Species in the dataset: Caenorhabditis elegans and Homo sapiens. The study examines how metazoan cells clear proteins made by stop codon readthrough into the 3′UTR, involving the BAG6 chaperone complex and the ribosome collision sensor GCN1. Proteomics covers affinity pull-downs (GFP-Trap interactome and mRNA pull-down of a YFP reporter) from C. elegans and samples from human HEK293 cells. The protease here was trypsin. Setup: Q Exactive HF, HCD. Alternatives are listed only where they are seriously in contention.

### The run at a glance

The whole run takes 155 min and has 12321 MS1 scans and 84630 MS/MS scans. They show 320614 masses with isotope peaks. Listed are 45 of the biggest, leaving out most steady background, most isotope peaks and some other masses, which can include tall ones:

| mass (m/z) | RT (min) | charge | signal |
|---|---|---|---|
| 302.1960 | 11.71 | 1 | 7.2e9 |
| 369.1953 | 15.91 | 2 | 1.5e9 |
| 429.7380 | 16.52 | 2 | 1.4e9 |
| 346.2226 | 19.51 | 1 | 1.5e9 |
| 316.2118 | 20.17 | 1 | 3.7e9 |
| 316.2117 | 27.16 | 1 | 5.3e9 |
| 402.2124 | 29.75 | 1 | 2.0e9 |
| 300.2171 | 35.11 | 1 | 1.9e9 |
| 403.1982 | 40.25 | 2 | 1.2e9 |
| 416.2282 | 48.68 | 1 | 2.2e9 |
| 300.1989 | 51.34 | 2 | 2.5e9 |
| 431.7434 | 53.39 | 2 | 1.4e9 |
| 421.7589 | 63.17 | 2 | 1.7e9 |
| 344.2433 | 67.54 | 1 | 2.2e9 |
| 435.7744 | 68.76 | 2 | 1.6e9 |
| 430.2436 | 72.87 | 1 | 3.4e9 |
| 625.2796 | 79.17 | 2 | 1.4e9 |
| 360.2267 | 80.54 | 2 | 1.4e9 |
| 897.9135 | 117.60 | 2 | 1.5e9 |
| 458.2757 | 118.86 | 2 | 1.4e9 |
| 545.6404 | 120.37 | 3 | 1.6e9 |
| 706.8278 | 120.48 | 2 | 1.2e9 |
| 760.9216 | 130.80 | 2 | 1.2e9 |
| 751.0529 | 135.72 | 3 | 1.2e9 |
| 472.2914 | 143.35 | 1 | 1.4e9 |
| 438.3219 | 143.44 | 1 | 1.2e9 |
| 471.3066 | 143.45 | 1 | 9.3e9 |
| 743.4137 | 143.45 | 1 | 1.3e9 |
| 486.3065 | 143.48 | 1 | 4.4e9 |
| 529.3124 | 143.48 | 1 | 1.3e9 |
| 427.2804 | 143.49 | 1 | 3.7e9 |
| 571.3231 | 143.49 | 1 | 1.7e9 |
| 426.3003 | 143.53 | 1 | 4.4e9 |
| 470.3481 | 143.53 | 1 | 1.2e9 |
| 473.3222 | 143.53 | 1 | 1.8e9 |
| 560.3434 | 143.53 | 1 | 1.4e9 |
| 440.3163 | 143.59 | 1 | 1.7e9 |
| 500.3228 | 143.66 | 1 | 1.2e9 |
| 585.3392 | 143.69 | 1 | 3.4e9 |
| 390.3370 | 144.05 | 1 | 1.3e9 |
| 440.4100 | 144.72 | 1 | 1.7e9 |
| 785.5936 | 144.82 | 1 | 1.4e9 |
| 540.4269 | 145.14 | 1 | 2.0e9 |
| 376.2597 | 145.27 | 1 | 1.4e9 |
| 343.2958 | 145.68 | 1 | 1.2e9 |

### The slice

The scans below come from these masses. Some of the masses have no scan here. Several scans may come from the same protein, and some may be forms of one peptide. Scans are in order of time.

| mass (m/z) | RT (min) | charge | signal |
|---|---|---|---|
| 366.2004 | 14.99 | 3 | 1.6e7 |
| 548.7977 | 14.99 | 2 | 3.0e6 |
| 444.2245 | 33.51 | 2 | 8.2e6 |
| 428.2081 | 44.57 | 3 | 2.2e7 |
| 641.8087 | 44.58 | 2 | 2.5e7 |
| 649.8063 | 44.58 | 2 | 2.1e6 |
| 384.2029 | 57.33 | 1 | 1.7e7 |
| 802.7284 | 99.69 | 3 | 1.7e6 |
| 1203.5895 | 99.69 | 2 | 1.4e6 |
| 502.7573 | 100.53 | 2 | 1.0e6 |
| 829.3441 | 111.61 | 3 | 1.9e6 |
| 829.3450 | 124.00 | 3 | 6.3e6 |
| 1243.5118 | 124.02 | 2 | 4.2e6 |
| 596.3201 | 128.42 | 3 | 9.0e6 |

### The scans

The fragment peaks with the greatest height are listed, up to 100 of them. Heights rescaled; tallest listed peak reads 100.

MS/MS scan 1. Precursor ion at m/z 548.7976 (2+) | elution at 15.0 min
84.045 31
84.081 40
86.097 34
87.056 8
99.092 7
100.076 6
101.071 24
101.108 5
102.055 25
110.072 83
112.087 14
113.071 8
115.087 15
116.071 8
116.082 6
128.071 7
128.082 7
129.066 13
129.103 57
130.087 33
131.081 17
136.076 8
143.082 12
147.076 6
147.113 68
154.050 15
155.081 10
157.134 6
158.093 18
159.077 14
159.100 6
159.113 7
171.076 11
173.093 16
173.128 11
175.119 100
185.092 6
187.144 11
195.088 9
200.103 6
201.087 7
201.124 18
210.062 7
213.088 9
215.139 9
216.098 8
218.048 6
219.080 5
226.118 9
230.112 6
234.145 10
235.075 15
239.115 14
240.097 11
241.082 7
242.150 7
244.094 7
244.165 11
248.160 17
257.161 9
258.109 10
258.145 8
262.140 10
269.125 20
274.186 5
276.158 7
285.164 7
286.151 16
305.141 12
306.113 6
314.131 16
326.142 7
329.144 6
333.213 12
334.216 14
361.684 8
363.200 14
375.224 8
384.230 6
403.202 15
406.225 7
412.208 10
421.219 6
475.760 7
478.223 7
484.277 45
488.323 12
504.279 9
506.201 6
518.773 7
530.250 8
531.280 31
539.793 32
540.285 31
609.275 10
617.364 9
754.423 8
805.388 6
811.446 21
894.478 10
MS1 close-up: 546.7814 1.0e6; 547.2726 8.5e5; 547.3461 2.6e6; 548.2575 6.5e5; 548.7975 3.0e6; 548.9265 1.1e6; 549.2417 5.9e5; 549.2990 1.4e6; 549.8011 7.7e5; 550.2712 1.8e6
Peaks accounted for: 84.045 [immonium E-H2O], 86.097 [immonium L/I], 102.055 [a1], 110.072 [immonium H], 112.087 [immonium R-NH3], 158.093 [y1-NH3], 175.119 [y1], 257.161 [y2-NH3], 269.125 [b2-NH3], 274.186 [y2], 286.151 [b2], 305.141 [b5++], 361.684 [b6++], 403.202 [b7-H2O++], 406.225 [y7++], 412.208 [b7++], 475.760 [y8-NH3++], 484.277 [y8++], 488.323 [y4], 539.793 [p-H2O++], 540.285 [p-NH3++], 609.275 [b5], 617.364 [y5], 754.423 [y6], 811.446 [y7]
Peptide call: ERGHELTVR
How sure: near certain
From: Dolichyl-diphosphooligosaccharide--protein glycosyltransferase 48 kDa subunit (ostb-1, P45971)

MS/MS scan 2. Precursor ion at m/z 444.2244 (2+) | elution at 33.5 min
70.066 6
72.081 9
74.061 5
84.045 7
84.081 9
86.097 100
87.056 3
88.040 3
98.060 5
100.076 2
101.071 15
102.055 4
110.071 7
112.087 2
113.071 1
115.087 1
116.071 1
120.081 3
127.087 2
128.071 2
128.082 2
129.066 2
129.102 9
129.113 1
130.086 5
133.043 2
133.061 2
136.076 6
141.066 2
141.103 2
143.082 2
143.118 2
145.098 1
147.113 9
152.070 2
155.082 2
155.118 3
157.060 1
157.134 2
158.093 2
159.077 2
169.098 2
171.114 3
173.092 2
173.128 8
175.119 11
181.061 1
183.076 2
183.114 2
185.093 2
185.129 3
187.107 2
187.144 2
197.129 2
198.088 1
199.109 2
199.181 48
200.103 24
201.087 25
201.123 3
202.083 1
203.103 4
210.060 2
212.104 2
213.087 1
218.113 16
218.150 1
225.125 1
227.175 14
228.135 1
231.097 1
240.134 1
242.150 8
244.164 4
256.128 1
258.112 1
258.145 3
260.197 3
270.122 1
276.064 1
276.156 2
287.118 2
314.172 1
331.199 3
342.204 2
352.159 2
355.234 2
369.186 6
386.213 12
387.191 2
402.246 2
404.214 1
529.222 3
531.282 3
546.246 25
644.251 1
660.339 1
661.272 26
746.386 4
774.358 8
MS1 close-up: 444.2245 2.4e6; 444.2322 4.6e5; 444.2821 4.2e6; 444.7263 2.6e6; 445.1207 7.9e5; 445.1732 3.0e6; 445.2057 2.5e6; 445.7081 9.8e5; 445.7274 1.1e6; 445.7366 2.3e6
Peaks accounted for: 70.066 [immonium P], 86.097 [immonium L/I], 87.056 [immonium N], 88.040 [immonium D], 112.087 [immonium R-NH3], 129.113 [immonium R], 133.043 [immonium C(cam)], 158.093 [y1-NH3], 175.119 [y1], 199.181 [a2], 212.104 [int PN], 227.175 [b2], 276.064 [int DC[+57.0215]], 342.204 [b3], 369.186 [y3-NH3], 386.213 [y3], 529.222 [y4-NH3], 546.246 [y4], 644.251 [y5-NH3], 661.272 [y5], 774.358 [y6]
Peptide call: LLDC[+57.0215]PNR
How sure: near certain
From: Isoleucine--tRNA ligase, cytoplasmic (iars-1, Q21926)

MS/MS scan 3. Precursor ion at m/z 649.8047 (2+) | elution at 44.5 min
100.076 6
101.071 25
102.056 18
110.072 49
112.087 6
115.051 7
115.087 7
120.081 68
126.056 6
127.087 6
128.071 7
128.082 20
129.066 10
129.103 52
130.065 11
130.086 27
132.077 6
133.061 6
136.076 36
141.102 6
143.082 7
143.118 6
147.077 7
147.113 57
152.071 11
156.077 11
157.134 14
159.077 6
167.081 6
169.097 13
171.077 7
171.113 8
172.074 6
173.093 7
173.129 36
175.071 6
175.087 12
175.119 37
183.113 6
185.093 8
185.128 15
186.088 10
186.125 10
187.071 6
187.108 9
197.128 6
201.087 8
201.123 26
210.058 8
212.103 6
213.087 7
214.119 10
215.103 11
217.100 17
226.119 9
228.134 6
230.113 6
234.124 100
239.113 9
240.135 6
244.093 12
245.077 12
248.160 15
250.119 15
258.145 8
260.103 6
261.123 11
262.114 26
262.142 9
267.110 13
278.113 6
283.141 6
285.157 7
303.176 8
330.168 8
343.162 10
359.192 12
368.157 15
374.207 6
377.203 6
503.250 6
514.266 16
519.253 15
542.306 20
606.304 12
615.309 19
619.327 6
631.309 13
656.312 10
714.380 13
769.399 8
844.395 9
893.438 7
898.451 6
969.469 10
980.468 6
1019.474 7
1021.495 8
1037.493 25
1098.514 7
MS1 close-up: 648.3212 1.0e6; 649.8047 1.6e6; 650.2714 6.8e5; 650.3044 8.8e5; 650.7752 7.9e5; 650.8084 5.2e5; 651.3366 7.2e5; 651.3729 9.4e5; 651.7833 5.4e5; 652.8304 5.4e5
Peaks accounted for: no ion series assigned
Peptide call: none found

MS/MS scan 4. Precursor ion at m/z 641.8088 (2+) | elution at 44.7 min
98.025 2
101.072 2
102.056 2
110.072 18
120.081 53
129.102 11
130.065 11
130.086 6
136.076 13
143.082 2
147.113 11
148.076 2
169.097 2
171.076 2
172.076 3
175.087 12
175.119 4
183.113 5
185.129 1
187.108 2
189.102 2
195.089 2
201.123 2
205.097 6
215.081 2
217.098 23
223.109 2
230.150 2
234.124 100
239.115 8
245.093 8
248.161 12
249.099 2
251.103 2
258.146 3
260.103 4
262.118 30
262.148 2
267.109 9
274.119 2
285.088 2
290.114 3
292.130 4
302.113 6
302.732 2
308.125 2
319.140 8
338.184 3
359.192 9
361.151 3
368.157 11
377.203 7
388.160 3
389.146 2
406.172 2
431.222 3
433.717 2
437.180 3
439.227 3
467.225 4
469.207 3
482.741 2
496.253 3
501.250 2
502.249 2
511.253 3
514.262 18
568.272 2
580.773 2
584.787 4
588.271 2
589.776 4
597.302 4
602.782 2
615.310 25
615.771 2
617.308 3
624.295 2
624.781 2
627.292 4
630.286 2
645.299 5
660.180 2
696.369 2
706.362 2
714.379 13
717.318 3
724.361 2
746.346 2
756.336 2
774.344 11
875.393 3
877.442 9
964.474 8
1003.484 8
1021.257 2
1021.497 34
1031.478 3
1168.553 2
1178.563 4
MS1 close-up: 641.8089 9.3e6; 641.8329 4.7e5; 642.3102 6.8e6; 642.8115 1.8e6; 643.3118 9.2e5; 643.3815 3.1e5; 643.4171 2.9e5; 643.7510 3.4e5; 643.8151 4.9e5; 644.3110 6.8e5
Peaks accounted for: 102.056 [immonium E], 110.072 [immonium H], 120.081 [immonium F], 129.102 [y1-H2O], 130.086 [y1-NH3], 136.076 [immonium Y], 147.113 [y1], 183.113 [int VT-H2O], 201.123 [int VT], 205.097 [int FG], 223.109 [int SY-CO], 230.150 [y2-H2O], 234.124 [a2], 239.115 [int TH], 245.093 [b2-NH3], 248.161 [y2], 249.099 [int HE-H2O], 251.103 [int SY], 262.118 [b2], 267.109 [int HE], 274.119 [int FGS-H2O], 290.114 [int GSY-H2O], 292.130 [int FGS], 302.113 [b3-NH3], 308.125 [int GSY], 319.140 [b3], 338.184 [int VTH], 359.192 [y3-H2O], 368.157 [int THE], 377.203 [y3], 388.160 [b4-H2O], 389.146 [b4-NH3], 406.172 [b4], 439.227 [y7++], 467.225 [int VTHE], 469.207 [int THET], 482.741 [y8++], 496.253 [y4-H2O], 501.250 [int YVTH], 502.249 [y9-H2O++], 511.253 [y9++], 514.262 [y4], 584.787 [y10++], 597.302 [y5-H2O], 615.310 [y5], 696.369 [y6-H2O], 714.379 [y6], 877.442 [y7], 964.474 [y8], 1003.484 [y9-H2O], 1021.497 [y9], 1168.553 [y10]
Peptide call: NFGSYVTHETK
How sure: near certain
From: Dynein light chain 1, cytoplasmic (dlc-1, Q22799) (or a close relative)

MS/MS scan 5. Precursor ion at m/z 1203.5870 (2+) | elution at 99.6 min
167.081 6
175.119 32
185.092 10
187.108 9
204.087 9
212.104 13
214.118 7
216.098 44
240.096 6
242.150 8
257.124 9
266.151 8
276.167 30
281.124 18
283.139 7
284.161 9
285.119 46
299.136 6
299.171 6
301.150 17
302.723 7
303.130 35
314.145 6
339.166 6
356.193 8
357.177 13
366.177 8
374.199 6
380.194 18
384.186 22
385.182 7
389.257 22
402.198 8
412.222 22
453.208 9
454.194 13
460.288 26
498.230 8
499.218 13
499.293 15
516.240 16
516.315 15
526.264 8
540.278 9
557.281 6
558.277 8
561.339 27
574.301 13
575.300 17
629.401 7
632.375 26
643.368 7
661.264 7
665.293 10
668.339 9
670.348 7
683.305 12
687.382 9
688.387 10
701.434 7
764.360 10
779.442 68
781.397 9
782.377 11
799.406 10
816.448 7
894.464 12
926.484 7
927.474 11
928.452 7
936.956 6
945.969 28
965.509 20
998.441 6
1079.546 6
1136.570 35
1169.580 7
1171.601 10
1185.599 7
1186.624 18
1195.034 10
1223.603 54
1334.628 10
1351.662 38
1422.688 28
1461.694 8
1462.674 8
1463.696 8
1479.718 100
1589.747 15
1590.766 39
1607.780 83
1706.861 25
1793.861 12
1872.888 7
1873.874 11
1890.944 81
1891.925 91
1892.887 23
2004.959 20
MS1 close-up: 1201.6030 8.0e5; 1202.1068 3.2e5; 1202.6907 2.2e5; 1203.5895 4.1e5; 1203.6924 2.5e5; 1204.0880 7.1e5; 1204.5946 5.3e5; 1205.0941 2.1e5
Peaks accounted for: 167.081 [int PS-H2O], 175.119 [y1], 185.092 [int PS], 187.108 [int SV], 212.104 [int NP], 214.118 [int VN], 216.098 [b2], 257.124 [int QGA], 266.151 [int PSV-H2O], 276.167 [y2], 281.124 [int NPS-H2O], 283.139 [int NSV-H2O], 284.161 [int PSV], 285.119 [b3-H2O], 299.136 [int NPS], 301.150 [int NSV], 303.130 [b3], 356.193 [int VQGA], 384.186 [b4-H2O], 385.182 [int QGAQ], 389.257 [y3], 402.198 [b4], 412.222 [int PSVQ], 460.288 [y4], 498.230 [b5-H2O], 499.218 [b5-NH3], 516.240 [b5], 540.278 [int PSVQGA], 561.339 [y5], 632.375 [y6], 683.305 [b7-NH3], 779.442 [y7], 781.397 [b8-H2O], 782.377 [b8-NH3], 799.406 [b8], 894.464 [y8], 936.956 [y19-H2O++], 945.969 [y19++], 965.509 [y9], 1079.546 [y10], 1136.570 [y11], 1223.603 [y12], 1334.628 [y13-NH3], 1351.662 [y13], 1422.688 [y14], 1461.694 [y15-H2O], 1462.674 [y15-NH3], 1479.718 [y15], 1589.747 [y16-H2O], 1590.766 [y16-NH3], 1607.780 [y16], 1706.861 [y17], 1793.861 [y18], 1890.944 [y19], 2004.959 [y20]
Peptide call: TNSVNPSVQGAQSGNADFATAITR
How sure: near certain
From: Dolichyl-diphosphooligosaccharide--protein glycosyltransferase 48 kDa subunit (ostb-1, P45971)

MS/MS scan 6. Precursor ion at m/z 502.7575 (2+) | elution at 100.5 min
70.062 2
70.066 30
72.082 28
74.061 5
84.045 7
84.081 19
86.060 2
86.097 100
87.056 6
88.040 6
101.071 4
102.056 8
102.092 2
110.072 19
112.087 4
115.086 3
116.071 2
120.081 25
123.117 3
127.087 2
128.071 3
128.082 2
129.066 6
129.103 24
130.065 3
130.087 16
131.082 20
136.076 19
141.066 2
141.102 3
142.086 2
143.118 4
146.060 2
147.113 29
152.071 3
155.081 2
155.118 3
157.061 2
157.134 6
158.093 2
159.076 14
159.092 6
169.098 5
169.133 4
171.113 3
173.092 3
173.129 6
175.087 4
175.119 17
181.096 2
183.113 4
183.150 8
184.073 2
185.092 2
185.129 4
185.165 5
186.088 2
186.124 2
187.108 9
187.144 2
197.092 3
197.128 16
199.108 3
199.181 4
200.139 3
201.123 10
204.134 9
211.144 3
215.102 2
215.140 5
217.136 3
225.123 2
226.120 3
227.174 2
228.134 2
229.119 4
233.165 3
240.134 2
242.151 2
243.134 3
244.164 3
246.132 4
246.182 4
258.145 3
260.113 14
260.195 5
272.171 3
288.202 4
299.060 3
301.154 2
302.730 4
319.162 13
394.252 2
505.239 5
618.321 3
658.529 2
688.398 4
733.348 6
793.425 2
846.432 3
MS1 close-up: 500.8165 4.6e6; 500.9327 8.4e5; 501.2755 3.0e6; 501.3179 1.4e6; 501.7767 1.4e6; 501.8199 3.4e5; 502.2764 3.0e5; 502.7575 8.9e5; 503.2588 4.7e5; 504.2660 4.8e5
Peaks accounted for: 84.081 [immonium K-NH3], 86.097 [immonium L/I], 88.040 [immonium D], 129.103 [y1-H2O], 130.087 [y1-NH3], 131.082 [a2], 141.066 [b2-H2O], 147.113 [y1], 159.076 [b2], 159.092 [immonium W], 186.124 [y2-H2O], 187.108 [y2-NH3], 204.134 [y2], 244.164 [a3], 301.154 [y5-NH3++], 319.162 [y3], 505.239 [y4], 618.321 [y5], 733.348 [y6], 846.432 [y7]
Peptide call: SALDLWN[+0.9840]GK
How sure: near certain
From: Isoleucine--tRNA ligase, cytoplasmic (iars-1, Q21926)

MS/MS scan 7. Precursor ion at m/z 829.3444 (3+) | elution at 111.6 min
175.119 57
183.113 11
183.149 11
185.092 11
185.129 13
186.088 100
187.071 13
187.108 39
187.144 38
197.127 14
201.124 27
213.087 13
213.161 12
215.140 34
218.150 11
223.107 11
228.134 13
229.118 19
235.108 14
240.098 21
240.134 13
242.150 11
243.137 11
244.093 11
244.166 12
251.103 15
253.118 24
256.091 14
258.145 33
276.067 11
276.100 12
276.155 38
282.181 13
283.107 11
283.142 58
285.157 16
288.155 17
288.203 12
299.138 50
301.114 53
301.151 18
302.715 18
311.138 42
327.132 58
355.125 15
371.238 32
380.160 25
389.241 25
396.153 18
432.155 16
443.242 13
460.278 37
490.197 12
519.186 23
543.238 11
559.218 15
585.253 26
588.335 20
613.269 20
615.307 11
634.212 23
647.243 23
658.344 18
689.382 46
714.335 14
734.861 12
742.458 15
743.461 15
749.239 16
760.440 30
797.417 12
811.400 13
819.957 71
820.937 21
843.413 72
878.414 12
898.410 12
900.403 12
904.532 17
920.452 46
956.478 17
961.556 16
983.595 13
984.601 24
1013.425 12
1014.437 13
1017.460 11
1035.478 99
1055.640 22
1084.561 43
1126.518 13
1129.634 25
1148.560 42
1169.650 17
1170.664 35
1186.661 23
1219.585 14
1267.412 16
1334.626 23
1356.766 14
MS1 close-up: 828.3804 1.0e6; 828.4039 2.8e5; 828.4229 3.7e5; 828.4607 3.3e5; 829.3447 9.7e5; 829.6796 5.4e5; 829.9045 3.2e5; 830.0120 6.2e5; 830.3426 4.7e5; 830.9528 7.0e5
Peaks accounted for: 186.088 [b2], 258.145 [y2-H2O], 276.155 [y2], 283.107 [b3-H2O], 283.142 [int ATQ-H2O], 301.114 [b3], 301.151 [int ATQ], 389.241 [y3], 432.155 [b4], 460.278 [y4], 519.186 [b5], 588.335 [y5], 634.212 [b6], 689.382 [y6], 749.239 [b7], 920.452 [y8], 1017.460 [y9-H2O], 1035.478 [y9], 1148.560 [y10], 1219.585 [y11], 1267.412 [b11], 1334.626 [y12]
Peptide call: NADMSDDM[+15.9949]QQDAIDC[+57.0215]ATQALEK
How sure: near certain
From: Dynein light chain 1, cytoplasmic (dlc-1, Q22799)

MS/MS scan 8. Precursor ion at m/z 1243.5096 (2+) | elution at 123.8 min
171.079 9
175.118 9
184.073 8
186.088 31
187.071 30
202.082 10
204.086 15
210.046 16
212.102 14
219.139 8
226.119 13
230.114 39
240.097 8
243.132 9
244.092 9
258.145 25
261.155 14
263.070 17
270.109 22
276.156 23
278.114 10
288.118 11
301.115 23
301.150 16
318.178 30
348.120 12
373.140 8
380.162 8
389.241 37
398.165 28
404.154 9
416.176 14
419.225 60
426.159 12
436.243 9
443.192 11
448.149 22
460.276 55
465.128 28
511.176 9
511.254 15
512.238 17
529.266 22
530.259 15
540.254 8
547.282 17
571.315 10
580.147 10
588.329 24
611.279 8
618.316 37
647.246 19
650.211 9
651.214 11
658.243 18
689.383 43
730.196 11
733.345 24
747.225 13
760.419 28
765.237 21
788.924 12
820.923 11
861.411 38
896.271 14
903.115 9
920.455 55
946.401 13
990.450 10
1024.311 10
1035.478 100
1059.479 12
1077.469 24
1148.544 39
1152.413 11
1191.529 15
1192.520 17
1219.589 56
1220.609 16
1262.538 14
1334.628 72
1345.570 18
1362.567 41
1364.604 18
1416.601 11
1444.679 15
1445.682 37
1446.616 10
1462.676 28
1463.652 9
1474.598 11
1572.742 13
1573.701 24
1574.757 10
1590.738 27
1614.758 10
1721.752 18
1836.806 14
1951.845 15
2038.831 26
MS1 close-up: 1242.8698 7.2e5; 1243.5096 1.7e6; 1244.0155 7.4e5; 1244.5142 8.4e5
Same neutral mass as scan 7, at another charge, but 12 min later. A modification may sit on another residue here, which would move the fragments between the two sites. Recurring here: scan 7's y4, y5, y6, y8, y9, y10, y11 and y12.
Peaks accounted for: 186.088 [b2], 187.071 [int AD], 212.102 [int TQ-H2O], 230.114 [int TQ], 243.132 [int LE], 244.092 [int QD], 258.145 [y2-H2O], 263.070 [int DM[+15.9949]], 276.156 [y2], 301.115 [b3], 301.150 [int ATQ], 389.241 [y3], 443.192 [int QQDA], 448.149 [b4], 460.276 [y4], 465.128 [int DM[+15.9949]SD], 571.315 [y5-NH3], 588.329 [y5], 650.211 [b6], 689.383 [y6], 747.225 [b7-H2O], 760.419 [y7], 765.237 [b7], 861.411 [y15++], 896.271 [b8], 920.455 [y8], 1035.478 [y9], 1148.544 [y10], 1152.413 [b10], 1219.589 [y11], 1334.628 [y12], 1444.679 [y13-H2O], 1445.682 [y13-NH3], 1462.676 [y13], 1572.742 [y14-H2O], 1573.701 [y14-NH3], 1590.738 [y14], 1721.752 [y15], 1836.806 [y16], 1951.845 [y17], 2038.831 [y18]
Peptide call: NADM[+15.9949]SDDMQQDAIDC[+57.0215]ATQALEK
How sure: near certain
From: Dynein light chain 1, cytoplasmic (dlc-1, Q22799)

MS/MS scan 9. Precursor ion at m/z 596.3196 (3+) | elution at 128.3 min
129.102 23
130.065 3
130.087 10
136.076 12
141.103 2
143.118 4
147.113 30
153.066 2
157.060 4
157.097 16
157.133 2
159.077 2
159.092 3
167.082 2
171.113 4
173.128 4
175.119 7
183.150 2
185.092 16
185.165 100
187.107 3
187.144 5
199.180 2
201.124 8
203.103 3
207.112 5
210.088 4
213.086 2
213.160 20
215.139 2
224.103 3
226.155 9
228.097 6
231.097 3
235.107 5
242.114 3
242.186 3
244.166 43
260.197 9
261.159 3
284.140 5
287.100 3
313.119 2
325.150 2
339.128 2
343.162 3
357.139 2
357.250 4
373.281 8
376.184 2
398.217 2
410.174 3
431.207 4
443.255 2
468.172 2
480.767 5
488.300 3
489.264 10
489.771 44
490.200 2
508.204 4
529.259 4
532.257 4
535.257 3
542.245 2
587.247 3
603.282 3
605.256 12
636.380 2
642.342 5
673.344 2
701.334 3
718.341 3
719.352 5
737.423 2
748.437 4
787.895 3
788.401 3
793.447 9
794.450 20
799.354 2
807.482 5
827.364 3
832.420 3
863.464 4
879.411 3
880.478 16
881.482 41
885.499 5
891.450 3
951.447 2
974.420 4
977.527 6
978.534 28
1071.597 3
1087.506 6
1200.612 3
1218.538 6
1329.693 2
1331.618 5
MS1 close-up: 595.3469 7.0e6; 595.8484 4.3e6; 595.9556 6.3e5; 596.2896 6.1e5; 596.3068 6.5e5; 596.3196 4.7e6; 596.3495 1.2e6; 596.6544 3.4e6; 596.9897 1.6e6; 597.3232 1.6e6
Peaks accounted for: 129.102 [y1-H2O], 130.087 [y1-NH3], 147.113 [y1], 185.165 [a2], 213.160 [b2], 226.155 [y2-H2O], 242.186 [a3], 244.166 [y2], 357.250 [y3], 398.217 [int HFL], 443.255 [y7++], 529.259 [int HFLM], 748.437 [y6], 787.895 [y14++], 788.401 [y14++ isotope], 885.499 [y7], 1071.597 [y9], 1329.693 [y11]
Peptide call: VIGSTEESVHFLMLPK
How sure: near certain
From: Isoleucine--tRNA ligase, cytoplasmic (iars-1, Q21926)

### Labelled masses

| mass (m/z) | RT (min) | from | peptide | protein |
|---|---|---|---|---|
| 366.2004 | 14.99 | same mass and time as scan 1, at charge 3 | ERGHELTVR | ostb-1 |
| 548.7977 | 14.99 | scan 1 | ERGHELTVR | ostb-1 |
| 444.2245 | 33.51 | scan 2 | LLDC[+57.0215]PNR | iars-1 |
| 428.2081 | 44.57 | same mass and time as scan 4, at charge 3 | NFGSYVTHETK | dlc-1 (or a close relative) |
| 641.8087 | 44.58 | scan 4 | NFGSYVTHETK | dlc-1 (or a close relative) |
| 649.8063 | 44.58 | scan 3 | unknown | - |
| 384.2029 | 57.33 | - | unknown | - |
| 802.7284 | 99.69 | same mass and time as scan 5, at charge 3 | TNSVNPSVQGAQSGNADFATAITR | ostb-1 |
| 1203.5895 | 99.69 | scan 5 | TNSVNPSVQGAQSGNADFATAITR | ostb-1 |
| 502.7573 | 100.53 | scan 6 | SALDLWN[+0.9840]GK | iars-1 |
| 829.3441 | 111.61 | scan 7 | NADMSDDM[+15.9949]QQDAIDC[+57.0215]ATQALEK | dlc-1 |
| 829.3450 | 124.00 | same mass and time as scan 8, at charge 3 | NADM[+15.9949]SDDMQQDAIDC[+57.0215]ATQALEK | dlc-1 |
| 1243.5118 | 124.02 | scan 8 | NADM[+15.9949]SDDMQQDAIDC[+57.0215]ATQALEK | dlc-1 |
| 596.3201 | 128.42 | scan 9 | VIGSTEESVHFLMLPK | iars-1 |

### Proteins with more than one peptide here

- Scans 1 and 5: 2 peptides of Dolichyl-diphosphooligosaccharide--protein glycosyltransferase 48 kDa subunit (ostb-1, P45971). These scans cover residues 45-53 and 251-274 of its 445 residues.
- Scans 2, 6 and 9: 3 peptides of Isoleucine--tRNA ligase, cytoplasmic (iars-1, Q21926). These scans cover residues 214-220, 786-801 and 1104-1112 of its 1141 residues.
- Scans 4, 7 and 8: 2 peptides of Dynein light chain 1, cytoplasmic (dlc-1, Q22799). These scans cover residues 10-31 and 61-71 of its 89 residues. 1 of the peptides could also come from a close relative.